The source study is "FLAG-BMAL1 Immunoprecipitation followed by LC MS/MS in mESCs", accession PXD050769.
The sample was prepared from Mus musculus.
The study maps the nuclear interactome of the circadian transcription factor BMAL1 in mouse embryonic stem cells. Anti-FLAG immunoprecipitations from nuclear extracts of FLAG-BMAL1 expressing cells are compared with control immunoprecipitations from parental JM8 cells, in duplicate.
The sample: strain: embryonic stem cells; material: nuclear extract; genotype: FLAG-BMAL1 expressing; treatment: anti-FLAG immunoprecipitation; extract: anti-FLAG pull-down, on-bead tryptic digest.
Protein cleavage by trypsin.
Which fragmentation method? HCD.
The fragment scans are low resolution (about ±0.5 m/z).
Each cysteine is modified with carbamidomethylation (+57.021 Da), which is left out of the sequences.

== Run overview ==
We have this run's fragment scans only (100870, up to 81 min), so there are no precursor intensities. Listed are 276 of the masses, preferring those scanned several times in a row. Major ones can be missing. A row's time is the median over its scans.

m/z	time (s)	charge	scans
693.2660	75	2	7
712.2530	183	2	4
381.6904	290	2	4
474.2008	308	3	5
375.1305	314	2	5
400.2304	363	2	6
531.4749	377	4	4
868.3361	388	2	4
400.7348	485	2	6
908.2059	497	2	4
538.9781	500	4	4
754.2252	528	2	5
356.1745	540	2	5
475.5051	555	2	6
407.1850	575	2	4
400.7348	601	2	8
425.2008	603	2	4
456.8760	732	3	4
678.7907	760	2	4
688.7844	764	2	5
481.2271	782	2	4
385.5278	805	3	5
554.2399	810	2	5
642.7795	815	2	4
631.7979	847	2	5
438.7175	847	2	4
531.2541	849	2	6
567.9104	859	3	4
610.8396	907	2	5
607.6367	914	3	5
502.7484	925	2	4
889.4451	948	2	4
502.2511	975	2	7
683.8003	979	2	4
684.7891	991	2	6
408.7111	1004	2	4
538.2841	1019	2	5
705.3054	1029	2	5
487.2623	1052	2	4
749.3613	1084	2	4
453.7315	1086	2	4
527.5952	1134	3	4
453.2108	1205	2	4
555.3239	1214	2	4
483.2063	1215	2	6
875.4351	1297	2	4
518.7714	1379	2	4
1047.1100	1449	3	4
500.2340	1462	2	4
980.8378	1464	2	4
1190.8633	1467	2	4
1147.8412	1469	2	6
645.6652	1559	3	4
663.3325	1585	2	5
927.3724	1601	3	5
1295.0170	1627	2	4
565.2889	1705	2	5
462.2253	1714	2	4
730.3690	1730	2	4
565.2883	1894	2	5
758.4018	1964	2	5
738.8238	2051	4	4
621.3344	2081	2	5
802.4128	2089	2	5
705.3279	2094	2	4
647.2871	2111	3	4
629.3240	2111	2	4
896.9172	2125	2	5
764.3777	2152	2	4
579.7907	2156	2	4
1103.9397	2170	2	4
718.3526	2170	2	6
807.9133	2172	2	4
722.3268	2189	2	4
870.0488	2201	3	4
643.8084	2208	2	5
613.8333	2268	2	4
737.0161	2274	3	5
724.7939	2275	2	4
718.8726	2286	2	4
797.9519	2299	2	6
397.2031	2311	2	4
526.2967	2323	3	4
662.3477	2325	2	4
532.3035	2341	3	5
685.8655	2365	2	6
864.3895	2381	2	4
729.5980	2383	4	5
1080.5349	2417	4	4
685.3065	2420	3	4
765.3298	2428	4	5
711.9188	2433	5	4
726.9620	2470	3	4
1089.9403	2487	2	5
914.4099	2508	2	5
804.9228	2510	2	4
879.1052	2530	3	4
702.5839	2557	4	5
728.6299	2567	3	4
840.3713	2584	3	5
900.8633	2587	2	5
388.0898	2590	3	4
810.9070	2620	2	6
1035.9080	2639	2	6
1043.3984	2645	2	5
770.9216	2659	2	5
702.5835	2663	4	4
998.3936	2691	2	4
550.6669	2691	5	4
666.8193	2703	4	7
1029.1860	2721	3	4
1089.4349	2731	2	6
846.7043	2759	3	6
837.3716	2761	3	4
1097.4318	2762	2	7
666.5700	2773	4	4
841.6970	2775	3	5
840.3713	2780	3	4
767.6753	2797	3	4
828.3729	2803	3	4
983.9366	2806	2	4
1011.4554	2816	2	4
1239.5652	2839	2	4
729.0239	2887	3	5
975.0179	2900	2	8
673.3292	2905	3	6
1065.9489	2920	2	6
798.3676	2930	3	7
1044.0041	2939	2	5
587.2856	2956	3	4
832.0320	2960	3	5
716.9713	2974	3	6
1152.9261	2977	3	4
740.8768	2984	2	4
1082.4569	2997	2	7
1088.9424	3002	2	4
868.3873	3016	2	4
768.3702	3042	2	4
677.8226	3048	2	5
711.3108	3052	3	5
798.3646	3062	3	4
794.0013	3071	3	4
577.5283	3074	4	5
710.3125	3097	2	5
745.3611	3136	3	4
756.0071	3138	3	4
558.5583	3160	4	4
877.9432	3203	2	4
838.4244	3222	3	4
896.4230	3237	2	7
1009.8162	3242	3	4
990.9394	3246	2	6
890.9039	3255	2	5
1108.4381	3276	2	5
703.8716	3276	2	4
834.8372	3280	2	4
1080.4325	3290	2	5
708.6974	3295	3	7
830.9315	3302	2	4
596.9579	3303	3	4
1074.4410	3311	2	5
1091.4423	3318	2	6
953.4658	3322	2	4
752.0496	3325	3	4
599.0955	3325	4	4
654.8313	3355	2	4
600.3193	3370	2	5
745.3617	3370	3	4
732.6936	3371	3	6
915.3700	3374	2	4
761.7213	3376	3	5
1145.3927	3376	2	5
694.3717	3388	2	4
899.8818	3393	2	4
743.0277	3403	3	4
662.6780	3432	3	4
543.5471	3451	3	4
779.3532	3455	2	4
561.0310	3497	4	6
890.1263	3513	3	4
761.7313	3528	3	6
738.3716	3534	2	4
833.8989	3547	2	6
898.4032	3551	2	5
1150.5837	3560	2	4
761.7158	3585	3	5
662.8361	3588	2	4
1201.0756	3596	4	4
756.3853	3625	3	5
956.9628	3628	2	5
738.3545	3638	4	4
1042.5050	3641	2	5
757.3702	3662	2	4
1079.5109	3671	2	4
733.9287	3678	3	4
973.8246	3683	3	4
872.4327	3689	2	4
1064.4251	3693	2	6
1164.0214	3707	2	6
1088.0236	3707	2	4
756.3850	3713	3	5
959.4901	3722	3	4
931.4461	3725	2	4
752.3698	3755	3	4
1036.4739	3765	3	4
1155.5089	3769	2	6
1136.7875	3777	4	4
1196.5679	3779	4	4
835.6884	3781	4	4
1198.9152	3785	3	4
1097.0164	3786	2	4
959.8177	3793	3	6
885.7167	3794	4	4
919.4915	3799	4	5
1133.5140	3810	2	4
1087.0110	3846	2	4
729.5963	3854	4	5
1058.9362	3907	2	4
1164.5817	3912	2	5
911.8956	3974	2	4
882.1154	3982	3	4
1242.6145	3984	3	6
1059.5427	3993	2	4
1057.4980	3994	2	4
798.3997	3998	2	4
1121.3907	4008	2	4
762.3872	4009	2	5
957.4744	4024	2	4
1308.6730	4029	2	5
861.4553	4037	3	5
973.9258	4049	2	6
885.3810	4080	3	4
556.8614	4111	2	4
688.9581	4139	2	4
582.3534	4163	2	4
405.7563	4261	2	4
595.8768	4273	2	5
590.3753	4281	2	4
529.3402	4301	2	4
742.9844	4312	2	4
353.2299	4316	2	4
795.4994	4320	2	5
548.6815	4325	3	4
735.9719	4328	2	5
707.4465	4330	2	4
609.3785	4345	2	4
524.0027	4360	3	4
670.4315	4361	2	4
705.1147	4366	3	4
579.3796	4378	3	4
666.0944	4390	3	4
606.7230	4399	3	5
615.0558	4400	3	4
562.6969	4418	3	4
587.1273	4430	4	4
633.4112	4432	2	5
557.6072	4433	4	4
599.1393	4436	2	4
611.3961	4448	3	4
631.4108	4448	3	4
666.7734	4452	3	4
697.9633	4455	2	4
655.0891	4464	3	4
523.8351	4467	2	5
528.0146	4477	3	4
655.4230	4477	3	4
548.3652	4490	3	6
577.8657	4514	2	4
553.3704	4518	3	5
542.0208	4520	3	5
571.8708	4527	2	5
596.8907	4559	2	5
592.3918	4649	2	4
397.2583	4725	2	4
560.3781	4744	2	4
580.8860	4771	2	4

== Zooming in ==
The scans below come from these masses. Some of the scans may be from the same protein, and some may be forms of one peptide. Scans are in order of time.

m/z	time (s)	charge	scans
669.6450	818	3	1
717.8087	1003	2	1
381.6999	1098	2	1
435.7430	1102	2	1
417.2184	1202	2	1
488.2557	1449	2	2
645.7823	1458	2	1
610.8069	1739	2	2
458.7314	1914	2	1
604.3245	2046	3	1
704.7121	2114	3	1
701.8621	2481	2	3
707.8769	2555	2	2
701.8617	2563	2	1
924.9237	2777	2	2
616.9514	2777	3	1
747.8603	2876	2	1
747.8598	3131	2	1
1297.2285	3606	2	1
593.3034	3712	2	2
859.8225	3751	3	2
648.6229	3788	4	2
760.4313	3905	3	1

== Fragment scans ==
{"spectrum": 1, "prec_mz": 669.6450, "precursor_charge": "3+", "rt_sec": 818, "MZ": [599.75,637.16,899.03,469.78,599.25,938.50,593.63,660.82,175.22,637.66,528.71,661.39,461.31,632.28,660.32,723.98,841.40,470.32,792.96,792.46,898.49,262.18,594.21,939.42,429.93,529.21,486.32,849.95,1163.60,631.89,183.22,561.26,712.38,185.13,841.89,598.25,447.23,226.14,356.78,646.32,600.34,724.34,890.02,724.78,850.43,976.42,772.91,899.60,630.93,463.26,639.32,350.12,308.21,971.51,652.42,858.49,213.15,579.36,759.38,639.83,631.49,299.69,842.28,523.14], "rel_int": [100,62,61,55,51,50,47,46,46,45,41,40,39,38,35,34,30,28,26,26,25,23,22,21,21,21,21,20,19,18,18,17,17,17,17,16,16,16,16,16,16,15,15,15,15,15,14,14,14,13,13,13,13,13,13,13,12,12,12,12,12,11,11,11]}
Likeliest peptide: IPDHPRSS[Phospho]VPENHAQSR [tentative, 50%] or IPDHPRS[Phospho]SVPENHAQSR [tentative, 45%]
The peaks do not settle the modification site.
Source protein: Serine/arginine repetitive matrix protein 2 (Srrm2, Q8BTI8)
Labelled peaks (top candidate):
y(1)	175.22
a(2)	183.22
y(2)	262.18
y(5)²⁺	299.69
b(3)-H2O	308.21
y(6)²⁺	356.78
y(4)	461.31
b(4)	463.26
y(8)²⁺	469.78
y(5)	598.25
y(15)³⁺ or b(11)-H3PO4²⁺	599.75
y(16)³⁺	632.28
p-H3PO4³⁺	637.16
b(11)-H2O²⁺	639.32
y(11)²⁺	646.32
y(6)	712.38
y(12)²⁺	724.34
y(13)²⁺	772.91
y(14)-H3PO4²⁺	792.46
y(7)	841.40
y(15)-H3PO4²⁺	849.95
y(16)-H3PO4²⁺	898.49
y(15)²⁺	899.03
y(8)	938.50
y(8) 13C	939.42
b(9)-H3PO4	971.51

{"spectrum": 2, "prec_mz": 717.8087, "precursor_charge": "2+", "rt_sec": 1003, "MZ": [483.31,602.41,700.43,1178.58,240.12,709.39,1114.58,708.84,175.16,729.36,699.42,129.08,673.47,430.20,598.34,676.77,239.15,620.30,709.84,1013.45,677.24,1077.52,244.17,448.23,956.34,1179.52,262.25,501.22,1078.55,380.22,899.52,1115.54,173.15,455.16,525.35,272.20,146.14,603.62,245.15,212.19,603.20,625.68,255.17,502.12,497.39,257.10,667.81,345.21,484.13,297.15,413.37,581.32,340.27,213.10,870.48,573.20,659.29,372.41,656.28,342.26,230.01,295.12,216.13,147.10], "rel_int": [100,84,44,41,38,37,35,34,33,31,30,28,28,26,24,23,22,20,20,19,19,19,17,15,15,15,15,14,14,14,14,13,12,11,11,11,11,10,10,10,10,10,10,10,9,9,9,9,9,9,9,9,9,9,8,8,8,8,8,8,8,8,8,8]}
Likeliest peptide: QQTGGSM[Oxidation]MDGPGPR [good, 90%] or QQTGGSMM[Oxidation]DGPGPR [speculative, 5%]
The peaks do not settle the modification site.
Source protein: Serine/arginine repetitive matrix protein 2 (Srrm2, Q8BTI8)
Labelled peaks (top candidate):
y(1)	175.16
b(2)-H2O	239.15
b(2)-NH3	240.12
y(2)-NH3	255.17
b(2)	257.10
y(2)	272.20
b(3)-H2O	340.27
b(5)-NH3	455.16
y(5)	483.31
y(5) 13C	484.13
y(6)-NH3	581.32
y(6)	598.34
p-H2O²⁺	708.84
y(7)	729.36
y(11)	1077.52
y(11) 13C	1078.55
y(12)	1178.58
y(12) 13C	1179.52

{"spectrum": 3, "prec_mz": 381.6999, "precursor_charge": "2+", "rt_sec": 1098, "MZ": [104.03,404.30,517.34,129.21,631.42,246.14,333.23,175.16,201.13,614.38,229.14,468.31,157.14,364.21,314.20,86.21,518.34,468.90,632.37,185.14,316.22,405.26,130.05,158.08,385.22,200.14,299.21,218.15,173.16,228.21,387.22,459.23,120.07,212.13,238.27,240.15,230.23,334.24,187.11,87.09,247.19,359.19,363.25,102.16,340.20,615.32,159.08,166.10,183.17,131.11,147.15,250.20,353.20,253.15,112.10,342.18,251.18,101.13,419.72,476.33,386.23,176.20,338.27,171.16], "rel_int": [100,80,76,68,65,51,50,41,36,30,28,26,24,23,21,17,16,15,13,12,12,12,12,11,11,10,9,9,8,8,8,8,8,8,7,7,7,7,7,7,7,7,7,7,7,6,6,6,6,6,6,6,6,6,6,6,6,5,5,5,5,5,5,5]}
Likeliest peptide: MNLASAR [firm, 99%]
Source protein: Serine/arginine repetitive matrix protein 2 (Srrm2, Q8BTI8)
Labelled peaks:
imm L/I	86.21
y(1)-H2O	157.14
y(1)	175.16
a(2)	218.15
y(2)-H2O or b(2)-H2O	228.21
b(2)-NH3 or y(2)-NH3	229.14
b(2) or y(2)	246.14
y(3)-NH3 or y(6)²⁺	316.22
y(3)	333.23
b(3)-NH3	342.18
b(3)	359.19
y(4)-NH3	387.22
y(4)	404.30
y(4) 13C	405.26
y(5)	517.34
y(5) 13C	518.34
y(6)-NH3	614.38
y(6)-NH3 13C	615.32
y(6)	631.42
y(6) 13C	632.37

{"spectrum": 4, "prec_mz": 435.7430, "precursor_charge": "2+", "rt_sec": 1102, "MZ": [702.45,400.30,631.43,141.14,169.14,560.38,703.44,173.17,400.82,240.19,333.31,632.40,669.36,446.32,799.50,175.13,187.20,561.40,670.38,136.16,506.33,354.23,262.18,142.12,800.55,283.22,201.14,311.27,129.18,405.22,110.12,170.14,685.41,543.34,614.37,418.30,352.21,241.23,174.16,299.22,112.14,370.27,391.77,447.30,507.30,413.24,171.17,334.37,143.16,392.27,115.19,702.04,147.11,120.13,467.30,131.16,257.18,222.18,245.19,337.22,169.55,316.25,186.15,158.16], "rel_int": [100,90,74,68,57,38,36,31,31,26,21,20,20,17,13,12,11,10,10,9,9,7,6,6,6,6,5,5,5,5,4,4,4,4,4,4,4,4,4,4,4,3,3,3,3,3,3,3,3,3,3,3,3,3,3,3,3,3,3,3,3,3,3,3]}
Likeliest peptide: APAANLASR [firm, 99%]
Source protein: Serine/arginine repetitive matrix protein 2 (Srrm2, Q8BTI8)
Labelled peaks:
a(2)	141.14
y(1)-NH3	158.16
b(2)	169.14
y(1)	175.13
b(3)-H2O	222.18
b(3)	240.19
y(2)-NH3	245.19
y(2)	262.18
a(4)	283.22
b(4)	311.27
y(3)	333.31
y(8)²⁺	400.30
y(4)	446.32
y(4) 13C	447.30
y(5)-NH3	543.34
y(5)	560.38
y(5) 13C	561.40
y(6)-NH3	614.37
y(6)	631.43
y(6) 13C	632.40
y(7)-NH3	685.41
y(7)	702.45
y(7) 13C	703.44
y(8)	799.50
y(8) 13C	800.55

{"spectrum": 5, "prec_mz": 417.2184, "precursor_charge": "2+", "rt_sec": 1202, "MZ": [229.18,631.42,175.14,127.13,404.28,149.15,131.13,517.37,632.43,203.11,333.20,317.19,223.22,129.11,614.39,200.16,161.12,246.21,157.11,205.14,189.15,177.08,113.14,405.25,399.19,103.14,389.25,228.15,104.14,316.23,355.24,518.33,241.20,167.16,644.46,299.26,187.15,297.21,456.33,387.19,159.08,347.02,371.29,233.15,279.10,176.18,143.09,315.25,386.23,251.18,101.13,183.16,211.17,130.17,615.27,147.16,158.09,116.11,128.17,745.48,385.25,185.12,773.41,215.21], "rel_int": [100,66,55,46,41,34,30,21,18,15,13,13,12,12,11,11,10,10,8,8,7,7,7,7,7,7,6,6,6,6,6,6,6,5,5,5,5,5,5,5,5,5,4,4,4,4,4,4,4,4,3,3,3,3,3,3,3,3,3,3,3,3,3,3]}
Compared with scan 3, the neutral mass is about 71.04 Da heavier. Shared peaks include scan 3's y(3), y(4), y(5) and y(6). Shifted by that mass: that scan's y(1) to 246.21 (y(2) here).
Likeliest peptide: AMNLASAR [firm, 99%]
Source protein: Serine/arginine repetitive matrix protein 2 (Srrm2, Q8BTI8)
Labelled peaks:
y(1)-H2O	157.11
y(1) or a(2)	175.14
b(2)-H2O	185.12
b(2)	203.11
y(2)-H2O	228.15
y(2)-NH3	229.18
y(2)	246.21
b(3)-H2O	299.26
y(3)-H2O	315.25
b(3)	317.19
y(3)	333.20
y(4)-H2O	386.23
y(4)	404.28
y(4) 13C	405.25
y(5)	517.37
y(5) 13C	518.33
y(6)-NH3	614.39
y(6)-NH3 13C	615.27
y(6)	631.42
y(6) 13C	632.43
y(7)-NH3	745.48

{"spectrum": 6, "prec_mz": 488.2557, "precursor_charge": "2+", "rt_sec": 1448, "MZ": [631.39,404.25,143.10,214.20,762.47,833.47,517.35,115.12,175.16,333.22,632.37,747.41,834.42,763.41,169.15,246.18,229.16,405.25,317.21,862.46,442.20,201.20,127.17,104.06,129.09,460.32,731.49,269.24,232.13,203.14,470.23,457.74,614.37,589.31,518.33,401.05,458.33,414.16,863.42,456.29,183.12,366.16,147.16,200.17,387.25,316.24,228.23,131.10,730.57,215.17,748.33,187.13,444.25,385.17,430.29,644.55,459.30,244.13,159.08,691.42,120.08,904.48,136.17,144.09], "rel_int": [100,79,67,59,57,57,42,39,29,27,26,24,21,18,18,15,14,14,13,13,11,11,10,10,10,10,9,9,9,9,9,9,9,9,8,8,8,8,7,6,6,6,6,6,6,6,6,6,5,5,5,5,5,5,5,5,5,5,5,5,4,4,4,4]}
Against scan 5, this peptide measures about 142.07 Da heavier. Recurring here: that scan's y(2), y(3), y(4), y(5) and y(6).
Likeliest peptide: AAAMNLASAR [firm, 99%]
Source protein: Serine/arginine repetitive matrix protein 2 (Srrm2, Q8BTI8)
Labelled peaks:
imm M	104.06
a(2)	115.12
b(2)	143.10
y(1)	175.16
b(3)	214.20
y(2)-H2O	228.23
y(2)-NH3	229.16
y(2)	246.18
a(4)	317.21
y(3)	333.22
y(4)-NH3	387.25
y(4)	404.25
y(4) 13C	405.25
b(5)-NH3	442.20
y(5)	517.35
y(5) 13C	518.33
y(6)-NH3	614.37
y(6)	631.39
y(6) 13C	632.37
y(7)	762.47
y(7) 13C	763.41
y(8)	833.47
y(8) 13C	834.42
y(9)	904.48

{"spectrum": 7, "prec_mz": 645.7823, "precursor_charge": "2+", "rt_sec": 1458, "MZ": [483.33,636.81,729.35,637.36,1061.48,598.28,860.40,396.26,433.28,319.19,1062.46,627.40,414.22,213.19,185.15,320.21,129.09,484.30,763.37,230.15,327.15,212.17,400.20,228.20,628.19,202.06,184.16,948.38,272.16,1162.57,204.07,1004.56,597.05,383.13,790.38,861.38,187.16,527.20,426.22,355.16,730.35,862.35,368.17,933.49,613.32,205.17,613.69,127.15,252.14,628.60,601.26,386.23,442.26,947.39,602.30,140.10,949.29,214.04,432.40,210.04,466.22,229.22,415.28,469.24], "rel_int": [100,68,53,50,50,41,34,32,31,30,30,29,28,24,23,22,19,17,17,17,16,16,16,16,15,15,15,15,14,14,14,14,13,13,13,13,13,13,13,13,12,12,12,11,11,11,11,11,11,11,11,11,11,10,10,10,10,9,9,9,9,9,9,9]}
Compared with scan 2, this peptide measures about 144.05 Da lighter. Shared peaks include scan 2's y(2), y(5), y(6) and y(7).
Likeliest peptide: QTGGSMMDGPGPR [firm, 99%]
Source protein: Serine/arginine repetitive matrix protein 2 (Srrm2, Q8BTI8)
Labelled peaks:
a(2)	202.06
b(2)-H2O	212.17
b(2)-NH3	213.19
b(2)	230.15
y(2)	272.16
b(4)-NH3	327.15
b(5)-NH3	414.22
b(5)-NH3 13C	415.28
y(4)	426.22
y(5)-NH3	466.22
y(5)	483.33
y(5) 13C	484.30
y(6)	598.28
p-H2O²⁺	636.81
y(7)	729.35
y(7) 13C	730.35
b(8)-H2O	790.38
y(8)	860.40
y(8) 13C	861.38
y(9)	947.39
y(10)	1004.56
y(11)	1061.48
y(11) 13C	1062.46
y(12)	1162.57

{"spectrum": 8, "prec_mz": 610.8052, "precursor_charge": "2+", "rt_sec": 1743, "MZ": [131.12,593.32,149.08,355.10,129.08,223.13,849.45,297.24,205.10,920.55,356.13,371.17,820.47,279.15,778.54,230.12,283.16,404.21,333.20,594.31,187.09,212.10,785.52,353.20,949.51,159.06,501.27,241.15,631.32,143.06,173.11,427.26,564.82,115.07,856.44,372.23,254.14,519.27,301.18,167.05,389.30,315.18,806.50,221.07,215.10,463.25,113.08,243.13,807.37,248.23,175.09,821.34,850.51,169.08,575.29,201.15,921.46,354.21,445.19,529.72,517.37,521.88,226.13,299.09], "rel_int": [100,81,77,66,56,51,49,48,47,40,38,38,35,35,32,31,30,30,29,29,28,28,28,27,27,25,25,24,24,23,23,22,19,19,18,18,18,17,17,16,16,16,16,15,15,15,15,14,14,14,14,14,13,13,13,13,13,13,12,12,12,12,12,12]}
Compared with scan 6, this peptide measures about 245.10 Da heavier. The peaks in common include that scan's b(2), y(1), y(3), y(4), y(5) and y(6).
Likeliest peptide: AASAAAM[Oxidation]NLASAR [firm, 99%]
Source protein: Serine/arginine repetitive matrix protein 2 (Srrm2, Q8BTI8)
Labelled peaks:
a(2)	115.07
b(2)	143.06
y(1)	175.09
b(3)-H2O	212.10
b(3)	230.12
b(4)-H2O	283.16
b(4)	301.18
y(3)-H2O	315.18
y(3)	333.20
b(5)	372.23
y(4)	404.21
y(5)	517.37
y(12)²⁺	575.29
y(6)	631.32
y(7)	778.54
y(8)	849.45
y(8) 13C	850.51
y(9)	920.55
y(9) 13C	921.46

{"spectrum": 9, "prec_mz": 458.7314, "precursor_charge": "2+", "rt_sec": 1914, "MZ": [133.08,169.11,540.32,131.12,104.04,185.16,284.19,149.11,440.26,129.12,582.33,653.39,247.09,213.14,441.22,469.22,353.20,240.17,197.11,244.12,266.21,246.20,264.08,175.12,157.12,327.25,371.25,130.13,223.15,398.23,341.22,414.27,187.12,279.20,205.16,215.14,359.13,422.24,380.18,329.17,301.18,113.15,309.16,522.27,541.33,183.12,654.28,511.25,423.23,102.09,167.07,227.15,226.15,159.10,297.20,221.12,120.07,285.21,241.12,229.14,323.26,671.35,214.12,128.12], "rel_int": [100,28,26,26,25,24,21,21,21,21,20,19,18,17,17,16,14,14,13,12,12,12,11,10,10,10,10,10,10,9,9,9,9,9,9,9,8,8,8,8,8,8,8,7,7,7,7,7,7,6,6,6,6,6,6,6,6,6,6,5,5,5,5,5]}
Likeliest peptide: IPAASAAAMN [firm, 98%]
Source protein: Serine/arginine repetitive matrix protein 2 (Srrm2, Q8BTI8)
Labelled peaks:
imm M	104.04
y(1)	133.08
a(2)	183.12
y(2)-NH3	247.09
y(2)	264.08
b(4)	353.20
b(5)-H2O	422.24
b(5)	440.26
b(6)	511.25
b(7)	582.33
b(8)	653.39
b(8) 13C	654.28

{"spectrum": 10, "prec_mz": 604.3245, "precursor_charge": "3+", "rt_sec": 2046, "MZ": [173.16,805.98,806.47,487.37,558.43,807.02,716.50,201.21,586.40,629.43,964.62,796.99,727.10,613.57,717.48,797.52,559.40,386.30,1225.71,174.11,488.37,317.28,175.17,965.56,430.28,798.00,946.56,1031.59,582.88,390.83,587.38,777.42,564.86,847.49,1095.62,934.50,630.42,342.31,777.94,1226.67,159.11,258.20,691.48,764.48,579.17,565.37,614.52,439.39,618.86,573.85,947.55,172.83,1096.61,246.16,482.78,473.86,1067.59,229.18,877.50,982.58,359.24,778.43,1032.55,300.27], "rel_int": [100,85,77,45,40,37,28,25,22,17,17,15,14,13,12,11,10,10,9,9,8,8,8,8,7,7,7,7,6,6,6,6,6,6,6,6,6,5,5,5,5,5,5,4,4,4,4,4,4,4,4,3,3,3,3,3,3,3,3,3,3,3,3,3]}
Likeliest peptide: SLGTARPPPSMSAAGLAAR [firm, 99%]
Source protein: Serine/arginine repetitive matrix protein 2 (Srrm2, Q8BTI8)
Labelled peaks:
a(2)	173.16
y(1)	175.17
b(2)	201.21
y(2)-NH3	229.18
y(2)	246.16
b(3)	258.20
y(3)-NH3	300.27
y(3)	317.28
b(4)	359.24
b(8)²⁺	390.83
b(9)²⁺	439.39
b(10)-H2O²⁺	473.86
b(10)²⁺	482.78
y(5)	487.37
y(5) 13C	488.37
y(6)	558.43
y(6) 13C	559.40
y(12)²⁺	564.86
b(12)-H2O²⁺	582.88
b(6)	586.40
b(6) 13C	587.38
y(13)²⁺	613.57
y(7)	629.43
y(7) 13C	630.42
y(8)	716.50
y(8) 13C	717.48
y(15)²⁺	727.10
y(16)²⁺	777.42
y(17)-H2O²⁺	796.99
y(17)²⁺	805.98
y(9)	847.49
b(9)	877.50
y(10)	934.50
b(10)-H2O	946.56
b(10)	964.62
b(10) 13C	965.56
y(11)	1031.59
y(11) 13C	1032.55
b(11)	1095.62
b(11) 13C	1096.61
y(13)	1225.71
y(13) 13C	1226.67

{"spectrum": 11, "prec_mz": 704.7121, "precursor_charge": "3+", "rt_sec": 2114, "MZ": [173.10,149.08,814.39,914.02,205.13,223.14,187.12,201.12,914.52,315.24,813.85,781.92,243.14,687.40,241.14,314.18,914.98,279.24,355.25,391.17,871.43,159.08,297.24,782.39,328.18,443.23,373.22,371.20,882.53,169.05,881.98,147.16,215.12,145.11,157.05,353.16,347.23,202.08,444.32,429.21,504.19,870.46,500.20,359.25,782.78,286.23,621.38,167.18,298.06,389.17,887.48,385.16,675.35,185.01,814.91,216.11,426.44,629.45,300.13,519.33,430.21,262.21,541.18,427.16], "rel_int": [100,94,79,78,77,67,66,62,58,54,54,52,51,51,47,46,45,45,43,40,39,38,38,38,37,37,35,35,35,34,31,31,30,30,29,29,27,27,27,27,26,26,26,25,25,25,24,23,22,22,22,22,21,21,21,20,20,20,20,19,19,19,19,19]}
Likeliest peptide: TAISLGTARPPPSM[Oxidation]SAAGLAAR [good, 85%] or other [speculative, 15%]
Source protein: Serine/arginine repetitive matrix protein 2 (Srrm2, Q8BTI8)
Labelled peaks:
a(2)	145.11
y(1)-H2O	157.05
b(2)	173.10
b(3)	286.23
y(3)-NH3	300.13
b(4)	373.22
y(13)²⁺	621.38
y(7)	629.45
y(17)²⁺	814.39
y(18)²⁺	870.46
b(9)	871.43
y(19)²⁺	914.02

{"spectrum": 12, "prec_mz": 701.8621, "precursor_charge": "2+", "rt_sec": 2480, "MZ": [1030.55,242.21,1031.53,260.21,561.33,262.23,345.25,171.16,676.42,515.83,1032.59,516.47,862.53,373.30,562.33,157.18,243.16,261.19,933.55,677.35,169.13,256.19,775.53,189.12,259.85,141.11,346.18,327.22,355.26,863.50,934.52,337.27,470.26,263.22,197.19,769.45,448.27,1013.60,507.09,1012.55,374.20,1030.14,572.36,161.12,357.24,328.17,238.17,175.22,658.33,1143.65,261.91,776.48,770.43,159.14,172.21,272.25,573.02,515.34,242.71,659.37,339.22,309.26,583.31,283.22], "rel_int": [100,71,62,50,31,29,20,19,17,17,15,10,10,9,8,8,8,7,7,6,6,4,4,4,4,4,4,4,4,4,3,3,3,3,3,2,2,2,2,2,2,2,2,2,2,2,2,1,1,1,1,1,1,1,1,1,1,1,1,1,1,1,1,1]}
Likeliest peptide: TSAIPASVN[Deamidated]LADSR [firm, 98%]
Source protein: Serine/arginine repetitive matrix protein 2 (Srrm2, Q8BTI8)
Labelled peaks:
y(1)-H2O	157.18
b(2)-H2O	171.16
y(1)	175.22
b(2)	189.12
b(3)-H2O	242.21
b(3)	260.21
y(2)	262.23
a(4)	345.25
b(4)-H2O	355.26
b(4)	373.30
b(4) 13C	374.20
y(4)	448.27
b(5)	470.26
y(10)²⁺	515.83
y(5)	561.33
y(5) 13C	562.33
y(6)	676.42
y(6) 13C	677.35
y(7)	775.53
y(7) 13C	776.48
y(8)	862.53
y(8) 13C	863.50
y(9)	933.55
y(9) 13C	934.52
y(10)-H2O	1012.55
y(10)-NH3	1013.60
y(10)	1030.55
y(10) 13C	1031.53

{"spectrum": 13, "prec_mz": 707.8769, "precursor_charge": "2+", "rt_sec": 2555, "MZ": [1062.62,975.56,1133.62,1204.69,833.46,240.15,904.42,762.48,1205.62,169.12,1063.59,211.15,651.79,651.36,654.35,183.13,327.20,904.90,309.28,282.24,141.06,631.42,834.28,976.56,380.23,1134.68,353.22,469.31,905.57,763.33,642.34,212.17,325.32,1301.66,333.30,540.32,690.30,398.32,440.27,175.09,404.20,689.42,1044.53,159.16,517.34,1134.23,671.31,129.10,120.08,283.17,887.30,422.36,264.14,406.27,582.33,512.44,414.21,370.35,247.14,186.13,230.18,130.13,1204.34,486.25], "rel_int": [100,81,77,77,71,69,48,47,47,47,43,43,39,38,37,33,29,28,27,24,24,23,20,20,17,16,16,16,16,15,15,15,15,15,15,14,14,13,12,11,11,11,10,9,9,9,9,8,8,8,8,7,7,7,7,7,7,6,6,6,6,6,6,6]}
Relative to scan 6, this peptide measures about 439.24 Da heavier. Recurring here: scan 6's y(1), y(3), y(4), y(5), y(6), y(7), y(8) and y(9). Shifted by that mass: that scan's b(2) to 582.33 (b(7) here).
Likeliest peptide: IPAASAAAMNLASAR [firm, 99%]
Source protein: Serine/arginine repetitive matrix protein 2 (Srrm2, Q8BTI8)
Labelled peaks:
y(1)	175.09
a(2)	183.13
b(2)	211.15
b(3)-H2O	264.14
b(3)	282.24
a(4)	325.32
y(3)	333.30
b(4)	353.22
y(4)	404.20
b(5)-H2O	422.36
b(5)	440.27
y(5)	517.34
b(7)	582.33
y(6)	631.42
y(14)-H2O²⁺	642.34
y(14)²⁺	651.79
y(7)	762.48
y(7) 13C	763.33
y(8)	833.46
y(8) 13C	834.28
y(9)	904.42
y(10)	975.56
y(10) 13C	976.56
y(11)-H2O	1044.53
y(11)	1062.62
y(11) 13C	1063.59
y(12)	1133.62
y(13)	1204.69
y(13) 13C	1205.62
y(14)	1301.66

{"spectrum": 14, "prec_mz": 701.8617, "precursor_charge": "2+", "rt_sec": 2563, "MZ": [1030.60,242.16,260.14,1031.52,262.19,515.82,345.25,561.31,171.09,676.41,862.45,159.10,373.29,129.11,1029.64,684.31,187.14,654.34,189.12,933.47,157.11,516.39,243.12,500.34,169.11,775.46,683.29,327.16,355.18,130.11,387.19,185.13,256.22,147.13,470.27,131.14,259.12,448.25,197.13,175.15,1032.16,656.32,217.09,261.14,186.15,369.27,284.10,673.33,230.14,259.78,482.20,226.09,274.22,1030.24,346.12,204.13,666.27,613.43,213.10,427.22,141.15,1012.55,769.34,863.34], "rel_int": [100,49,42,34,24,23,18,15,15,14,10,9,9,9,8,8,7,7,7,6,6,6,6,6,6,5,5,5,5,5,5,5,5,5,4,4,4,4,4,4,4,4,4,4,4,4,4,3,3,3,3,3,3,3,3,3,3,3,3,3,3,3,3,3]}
The same precursor as scan 12. Shared peaks include scan 12's y(4), y(5), y(6), y(7), y(8), y(9), y(10) and y(10)²⁺.
Likeliest peptide: TSAIPASVN[Deamidated]LADSR [firm, 99%]
Source protein: Serine/arginine repetitive matrix protein 2 (Srrm2, Q8BTI8)
Labelled peaks:
y(1)-H2O	157.11
b(2)-H2O	171.09
y(1)	175.15
b(2)	189.12
b(3)-H2O	242.16
b(3)	260.14
y(2)	262.19
a(4)	345.25
b(4)-H2O	355.18
b(4)	373.29
y(4)	448.25
b(5)	470.27
y(10)²⁺	515.82
y(5)	561.31
y(6)	676.41
y(7)	775.46
y(8)	862.45
y(8) 13C	863.34
y(9)	933.47
y(10)-H2O	1012.55
y(10)	1030.60
y(10) 13C	1031.52

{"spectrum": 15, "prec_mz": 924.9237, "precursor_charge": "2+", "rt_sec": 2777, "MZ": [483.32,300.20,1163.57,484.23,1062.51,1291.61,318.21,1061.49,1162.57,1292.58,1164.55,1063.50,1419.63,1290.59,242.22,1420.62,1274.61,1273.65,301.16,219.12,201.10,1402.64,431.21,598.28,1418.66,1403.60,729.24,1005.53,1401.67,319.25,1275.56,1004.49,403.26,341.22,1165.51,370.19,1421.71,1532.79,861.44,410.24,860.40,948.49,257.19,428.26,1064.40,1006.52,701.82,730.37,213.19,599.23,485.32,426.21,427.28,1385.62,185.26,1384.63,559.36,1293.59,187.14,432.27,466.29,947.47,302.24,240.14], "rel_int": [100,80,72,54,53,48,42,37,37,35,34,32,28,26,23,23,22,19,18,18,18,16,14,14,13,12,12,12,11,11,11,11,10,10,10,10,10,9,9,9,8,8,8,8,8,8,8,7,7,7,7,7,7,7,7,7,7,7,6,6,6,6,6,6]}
Compared with scan 7, the neutral mass is about 558.28 Da heavier. Recurring here: that scan's y(5), y(6), y(7), y(8), y(9), y(10), y(11) and y(12).
Likeliest peptide: MSVLQQTGGSMMDGPGPR [firm, 99%]
Source protein: Serine/arginine repetitive matrix protein 2 (Srrm2, Q8BTI8)
Labelled peaks:
b(2)-H2O	201.10
b(2)	219.12
b(3)-H2O	300.20
b(3)	318.21
a(4)	403.26
y(4)	426.21
b(4)	431.21
y(5)-NH3	466.29
y(5)	483.32
b(5)	559.36
y(6)	598.28
y(6) 13C	599.23
y(7)	729.24
y(8)	860.40
y(9)	947.47
y(10)	1004.49
y(11)	1061.49
y(12)	1162.57
y(13)-NH3	1273.65
y(13)	1290.59
y(14)-NH3	1401.67
y(14)	1418.66

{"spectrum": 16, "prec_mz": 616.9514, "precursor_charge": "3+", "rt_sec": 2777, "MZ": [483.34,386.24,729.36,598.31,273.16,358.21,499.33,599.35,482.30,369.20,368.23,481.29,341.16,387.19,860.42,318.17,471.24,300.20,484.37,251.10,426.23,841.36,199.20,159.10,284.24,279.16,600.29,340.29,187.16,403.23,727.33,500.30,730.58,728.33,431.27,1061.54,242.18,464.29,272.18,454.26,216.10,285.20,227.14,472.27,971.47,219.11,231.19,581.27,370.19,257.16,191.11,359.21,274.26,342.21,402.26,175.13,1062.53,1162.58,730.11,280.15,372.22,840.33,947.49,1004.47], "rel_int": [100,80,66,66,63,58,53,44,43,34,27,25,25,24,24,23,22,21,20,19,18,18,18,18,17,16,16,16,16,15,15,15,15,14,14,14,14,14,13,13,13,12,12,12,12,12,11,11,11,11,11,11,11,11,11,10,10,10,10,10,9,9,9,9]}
The same neutral mass as scan 15, at another charge and at about the same time. Recurring here: that scan's y(5), y(6), y(7), y(8), y(9), y(10), y(11) and y(12).
Likeliest peptide: MSVLQQTGGSMMDGPGPR [firm, 99%]
Source protein: Serine/arginine repetitive matrix protein 2 (Srrm2, Q8BTI8)
Labelled peaks:
y(1)	175.13
a(2)	191.11
b(2)	219.11
y(5)²⁺	242.18
y(2)	272.18
b(3)-H2O	300.20
b(3)	318.17
a(4)	403.23
y(4)	426.23
b(4)	431.27
y(5)	483.34
y(5) 13C	484.37
y(6)-NH3	581.27
y(6)	598.31
y(7)	729.36
y(8)	860.42
y(9)	947.49
b(10)-H2O	971.47
y(10)	1004.47
y(11)	1061.54
y(11) 13C	1062.53
y(12)	1162.58

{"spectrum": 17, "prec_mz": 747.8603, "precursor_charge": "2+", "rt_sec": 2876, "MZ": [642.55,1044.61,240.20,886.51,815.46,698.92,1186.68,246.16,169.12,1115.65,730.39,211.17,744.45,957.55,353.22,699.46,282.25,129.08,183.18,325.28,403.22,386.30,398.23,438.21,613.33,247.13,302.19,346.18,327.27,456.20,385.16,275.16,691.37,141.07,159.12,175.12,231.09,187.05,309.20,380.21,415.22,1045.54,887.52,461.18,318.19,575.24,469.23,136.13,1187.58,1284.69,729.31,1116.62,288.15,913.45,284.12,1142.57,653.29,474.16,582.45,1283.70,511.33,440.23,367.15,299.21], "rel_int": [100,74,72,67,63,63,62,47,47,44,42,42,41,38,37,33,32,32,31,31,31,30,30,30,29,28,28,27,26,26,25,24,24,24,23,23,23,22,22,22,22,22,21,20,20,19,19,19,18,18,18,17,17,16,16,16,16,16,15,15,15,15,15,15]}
Against scan 13, this peptide measures about 79.97 Da heavier. Shared peaks include that scan's b(2), b(3), b(4), b(5), b(7) and y(1). Shifted by that mass, divided by the ion's charge: that scan's y(8) to 913.45, y(11) to 1142.57, y(13) to 1284.69, y(14)²⁺ to 691.37.
Likeliest peptide: IPAASAAAMNLAS[Phospho]AR [firm, 98%]
Source protein: Serine/arginine repetitive matrix protein 2 (Srrm2, Q8BTI8)
Labelled peaks:
y(1)	175.12
a(2)	183.18
b(2)	211.17
y(2)	246.16
b(3)	282.25
a(4)	325.28
b(4)	353.22
y(4)-H3PO4	386.30
b(5)	440.23
b(6)	511.33
b(7)	582.45
y(6)-H3PO4	613.33
b(8)	653.29
y(14)²⁺	691.37
p-H3PO4²⁺	698.92
y(7)-H3PO4	744.45
y(8)-H3PO4	815.46
y(9)-H3PO4	886.51
y(9)-H3PO4 13C	887.52
y(8)	913.45
y(10)-H3PO4	957.55
y(11)-H3PO4	1044.61
y(11)-H3PO4 13C	1045.54
y(12)-H3PO4	1115.65
y(12)-H3PO4 13C	1116.62
y(11)	1142.57
y(13)-H3PO4	1186.68
y(13)-H3PO4 13C	1187.58
y(14)-H3PO4	1283.70
y(13)	1284.69

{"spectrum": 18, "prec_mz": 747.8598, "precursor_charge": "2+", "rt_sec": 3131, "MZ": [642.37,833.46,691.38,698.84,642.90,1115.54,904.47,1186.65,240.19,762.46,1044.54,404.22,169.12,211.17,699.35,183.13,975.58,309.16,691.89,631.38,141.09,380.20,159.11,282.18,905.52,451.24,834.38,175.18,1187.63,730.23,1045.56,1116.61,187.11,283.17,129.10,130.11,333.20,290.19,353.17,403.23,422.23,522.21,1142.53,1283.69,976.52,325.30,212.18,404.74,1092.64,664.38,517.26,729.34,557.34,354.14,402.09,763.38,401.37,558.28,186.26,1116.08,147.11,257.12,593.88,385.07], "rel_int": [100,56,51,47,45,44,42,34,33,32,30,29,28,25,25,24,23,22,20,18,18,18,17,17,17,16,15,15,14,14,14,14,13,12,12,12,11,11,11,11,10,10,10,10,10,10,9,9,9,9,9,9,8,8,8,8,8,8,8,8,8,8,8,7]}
The same precursor as scan 17, but 4 min later. A modification may sit on another residue here, which would move the fragments between the two sites. Shared peaks include that scan's b(2), b(3), b(4), y(1), y(11) and y(14)²⁺.
Likeliest peptide: IPAAS[Phospho]AAAMNLASAR [firm, 99%]
Source protein: Serine/arginine repetitive matrix protein 2 (Srrm2, Q8BTI8)
Labelled peaks:
y(1)	175.18
a(2)	183.13
b(2)	211.17
b(3)	282.18
a(4)	325.30
y(3)	333.20
b(4)	353.17
y(4)	404.22
b(5)-H3PO4	422.23
y(5)	517.26
y(13)-H3PO4²⁺	593.88
y(6)	631.38
y(14)-H3PO4²⁺	642.37
y(13)²⁺	642.90
y(14)²⁺	691.38
p-H3PO4²⁺	698.84
y(7)	762.46
y(7) 13C	763.38
y(8)	833.46
y(8) 13C	834.38
y(9)	904.47
y(9) 13C	905.52
y(10)	975.58
y(10) 13C	976.52
y(11)-H3PO4	1044.54
y(11)-H3PO4 13C	1045.56
y(12)-H3PO4	1115.54
y(11)	1142.53
y(13)-H3PO4	1186.65
y(13)-H3PO4 13C	1187.63
y(14)-H3PO4	1283.69

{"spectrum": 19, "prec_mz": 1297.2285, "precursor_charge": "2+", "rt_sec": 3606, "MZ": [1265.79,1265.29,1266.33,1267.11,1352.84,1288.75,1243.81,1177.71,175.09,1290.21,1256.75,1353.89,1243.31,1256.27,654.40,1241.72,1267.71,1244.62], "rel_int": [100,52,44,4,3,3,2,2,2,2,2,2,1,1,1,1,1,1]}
Likeliest peptide: IALALTAISLGTARPPPSM[Oxidation]SAAGLAAR [tentative, 60%] or other [tentative, 40%]
Source protein: Serine/arginine repetitive matrix protein 2 (Srrm2, Q8BTI8), if the peptide is right
Labelled peaks:
y(1)	175.09
b(7)	654.40
b(14)	1352.84
b(14) 13C	1353.89

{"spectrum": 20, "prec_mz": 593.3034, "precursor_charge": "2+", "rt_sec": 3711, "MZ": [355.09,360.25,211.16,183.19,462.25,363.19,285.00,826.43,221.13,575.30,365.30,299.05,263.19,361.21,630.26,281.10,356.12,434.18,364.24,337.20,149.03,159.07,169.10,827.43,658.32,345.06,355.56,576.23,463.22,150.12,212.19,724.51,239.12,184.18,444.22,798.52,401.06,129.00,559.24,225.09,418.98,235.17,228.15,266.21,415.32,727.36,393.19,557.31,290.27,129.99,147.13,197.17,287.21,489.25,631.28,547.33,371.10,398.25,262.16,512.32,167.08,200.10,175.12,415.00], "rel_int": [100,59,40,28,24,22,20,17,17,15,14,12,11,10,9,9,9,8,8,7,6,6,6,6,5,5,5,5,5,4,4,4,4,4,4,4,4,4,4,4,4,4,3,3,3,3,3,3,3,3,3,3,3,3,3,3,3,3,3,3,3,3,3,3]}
Likeliest peptide: M[Oxidation]SQVPAPVPLM [firm, 99%]
Source protein: Serine/arginine repetitive matrix protein 2 (Srrm2, Q8BTI8)
Labelled peaks:
y(1)	150.12
b(2)	235.17
y(2)	263.19
y(3)	360.25
y(3) 13C	361.21
b(3)	363.19
a(4)	434.18
b(4)-H2O	444.22
b(4)	462.25
b(4) 13C	463.22
b(5)	559.24
b(6)	630.26
b(6) 13C	631.28
y(7)	724.51
b(7)	727.36
b(8)	826.43
b(8) 13C	827.43

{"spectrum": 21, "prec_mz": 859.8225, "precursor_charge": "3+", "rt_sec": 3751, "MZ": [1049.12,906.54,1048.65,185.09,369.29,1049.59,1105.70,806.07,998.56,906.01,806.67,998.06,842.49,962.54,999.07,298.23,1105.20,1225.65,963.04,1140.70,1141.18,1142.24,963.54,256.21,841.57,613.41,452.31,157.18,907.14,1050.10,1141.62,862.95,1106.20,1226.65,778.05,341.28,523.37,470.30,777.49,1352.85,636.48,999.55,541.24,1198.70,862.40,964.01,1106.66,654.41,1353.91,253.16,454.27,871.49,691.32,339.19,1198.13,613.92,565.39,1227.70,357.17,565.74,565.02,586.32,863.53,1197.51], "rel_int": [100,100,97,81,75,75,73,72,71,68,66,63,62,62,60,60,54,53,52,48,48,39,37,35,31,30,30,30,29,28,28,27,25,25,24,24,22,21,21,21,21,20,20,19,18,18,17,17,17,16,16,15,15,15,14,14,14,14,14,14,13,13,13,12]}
Compared with scan 10, the neutral mass is about 766.49 Da heavier. Recurring here: scan 10's y(12)²⁺, y(13), y(13)²⁺, y(16)²⁺ and y(17)²⁺. Shifted by that mass: that scan's b(6) to 1352.85 (b(14) here).
Likeliest peptide: IALALTAISLGTARPPPSMSAAGLAAR [firm, 99%]
Source protein: Serine/arginine repetitive matrix protein 2 (Srrm2, Q8BTI8)
Labelled peaks:
a(2) or y(1)-H2O	157.18
b(2)	185.09
b(3)	298.23
a(4)	341.28
b(4)	369.29
a(5)	454.27
y(5)-NH3	470.30
y(6)-NH3	541.24
y(12)²⁺	565.02
b(6)-H2O	565.39
y(13)²⁺	613.41
b(7)	654.41
y(14)²⁺	691.32
y(16)²⁺	777.49
y(17)²⁺	806.07
y(18)²⁺	862.95
y(19)²⁺	906.01
y(20)²⁺	962.54
y(21)²⁺	998.06
y(22)²⁺	1048.65
y(23)²⁺	1105.20
y(24)²⁺	1140.70
y(25)²⁺	1197.51
y(13)	1225.65
y(13) 13C	1226.65
b(14)	1352.85
b(14) 13C	1353.91

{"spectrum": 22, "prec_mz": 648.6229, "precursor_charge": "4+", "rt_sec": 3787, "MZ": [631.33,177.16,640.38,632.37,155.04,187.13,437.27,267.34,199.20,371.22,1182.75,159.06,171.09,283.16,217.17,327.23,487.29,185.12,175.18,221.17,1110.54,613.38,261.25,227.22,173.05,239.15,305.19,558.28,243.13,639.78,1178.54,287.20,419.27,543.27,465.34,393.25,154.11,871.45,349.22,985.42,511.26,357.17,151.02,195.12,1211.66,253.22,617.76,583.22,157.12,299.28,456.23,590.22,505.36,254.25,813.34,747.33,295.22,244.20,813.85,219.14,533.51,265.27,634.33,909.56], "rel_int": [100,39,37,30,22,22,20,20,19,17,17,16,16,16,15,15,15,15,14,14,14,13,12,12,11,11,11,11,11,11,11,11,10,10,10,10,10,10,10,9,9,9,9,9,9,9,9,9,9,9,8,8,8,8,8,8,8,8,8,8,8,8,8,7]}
Likeliest peptide: IALALTAISLGTAR[Methyl]PPPSMSAAGLAAR [speculative, 35%] or other [fair, 65%]
Source protein: Serine/arginine repetitive matrix protein 2 (Srrm2, Q8BTI8), if the peptide is right
Labelled peaks:
a(2) or y(1)-H2O	157.12
y(3)²⁺	159.06
y(1)	175.18
b(2)	185.12
y(3)-H2O	299.28
y(5)	487.29
y(6)	558.28
b(6)	583.22
y(13)²⁺	613.38
y(17)²⁺	813.34
y(12)-H2O	1110.54

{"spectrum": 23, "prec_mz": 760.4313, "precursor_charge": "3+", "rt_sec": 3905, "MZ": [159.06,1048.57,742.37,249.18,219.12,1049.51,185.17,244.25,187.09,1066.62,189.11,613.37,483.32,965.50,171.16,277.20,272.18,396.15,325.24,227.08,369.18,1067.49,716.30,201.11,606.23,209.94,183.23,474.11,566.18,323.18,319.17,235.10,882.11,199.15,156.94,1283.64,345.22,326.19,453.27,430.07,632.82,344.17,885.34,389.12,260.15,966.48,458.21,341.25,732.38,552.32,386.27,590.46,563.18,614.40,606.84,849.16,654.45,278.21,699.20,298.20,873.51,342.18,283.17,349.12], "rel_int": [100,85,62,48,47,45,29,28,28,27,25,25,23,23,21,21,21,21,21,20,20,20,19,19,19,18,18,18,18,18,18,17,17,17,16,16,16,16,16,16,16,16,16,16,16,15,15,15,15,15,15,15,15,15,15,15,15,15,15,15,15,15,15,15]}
Compared with scan 21, the neutral mass is about 298.17 Da lighter. The peaks in common include that scan's b(2), b(3), b(4) and b(7). Moved by the same mass, divided by the ion's charge: scan 21's y(21)²⁺ to 849.16 (y(18)²⁺ here), y(25)²⁺ to 1048.57 (y(22)²⁺ here).
Likeliest peptide: IALALTAISLGTARPPPSMSAAGL [good, 90%]
Source protein: Serine/arginine repetitive matrix protein 2 (Srrm2, Q8BTI8)
Labelled peaks:
y(2)-H2O	171.16
b(2)	185.17
y(2)	189.11
y(3)	260.15
b(3)	298.20
a(4)	341.25
b(4)	369.18
b(7)	654.45
y(18)²⁺	849.16
y(22)²⁺	1048.57

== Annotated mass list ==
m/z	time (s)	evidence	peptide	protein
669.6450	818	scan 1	IPDHPRSS[Phospho]VPENHAQSR (site uncertain)	Srrm2
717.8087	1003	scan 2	QQTGGSM[Oxidation]MDGPGPR (site uncertain)	Srrm2
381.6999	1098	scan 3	MNLASAR	Srrm2
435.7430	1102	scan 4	APAANLASR	Srrm2
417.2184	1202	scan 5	AMNLASAR	Srrm2
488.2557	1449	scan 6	AAAMNLASAR	Srrm2
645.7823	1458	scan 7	QTGGSMMDGPGPR	Srrm2
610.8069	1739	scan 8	AASAAAM[Oxidation]NLASAR	Srrm2
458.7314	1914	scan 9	IPAASAAAMN	Srrm2
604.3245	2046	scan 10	SLGTARPPPSMSAAGLAAR	Srrm2
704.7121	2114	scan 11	TAISLGTARPPPSM[Oxidation]SAAGLAAR	Srrm2
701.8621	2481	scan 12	TSAIPASVN[Deamidated]LADSR	Srrm2
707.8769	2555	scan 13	IPAASAAAMNLASAR	Srrm2
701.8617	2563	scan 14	TSAIPASVN[Deamidated]LADSR	Srrm2
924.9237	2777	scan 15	MSVLQQTGGSMMDGPGPR	Srrm2
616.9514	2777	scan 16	MSVLQQTGGSMMDGPGPR	Srrm2
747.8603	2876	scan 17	IPAASAAAMNLAS[Phospho]AR	Srrm2
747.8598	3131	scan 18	IPAAS[Phospho]AAAMNLASAR	Srrm2
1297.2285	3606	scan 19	IALALTAISLGTARPPPSM[Oxidation]SAAGLAAR (uncertain)	Srrm2, if the peptide is right
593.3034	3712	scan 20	M[Oxidation]SQVPAPVPLM	Srrm2
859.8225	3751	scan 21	IALALTAISLGTARPPPSMSAAGLAAR	Srrm2
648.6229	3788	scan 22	IALALTAISLGTAR[Methyl]PPPSMSAAGLAAR (only a guess)	Srrm2, if the peptide is right
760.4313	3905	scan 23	IALALTAISLGTARPPPSMSAAGL	Srrm2

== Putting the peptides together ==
- Scans 1, 2, 3, 4, 5, 6, 7, 8, 9, 10, 11, 12, 13, 14, 15, 16, 17, 18, 20, 21 and 23: 17 peptides of Serine/arginine repetitive matrix protein 2 (Srrm2, Q8BTI8). These scans cover residues 2098-2170 and 2175-2212 of its 2703 residues. Scans 19 and 22 may belong here too.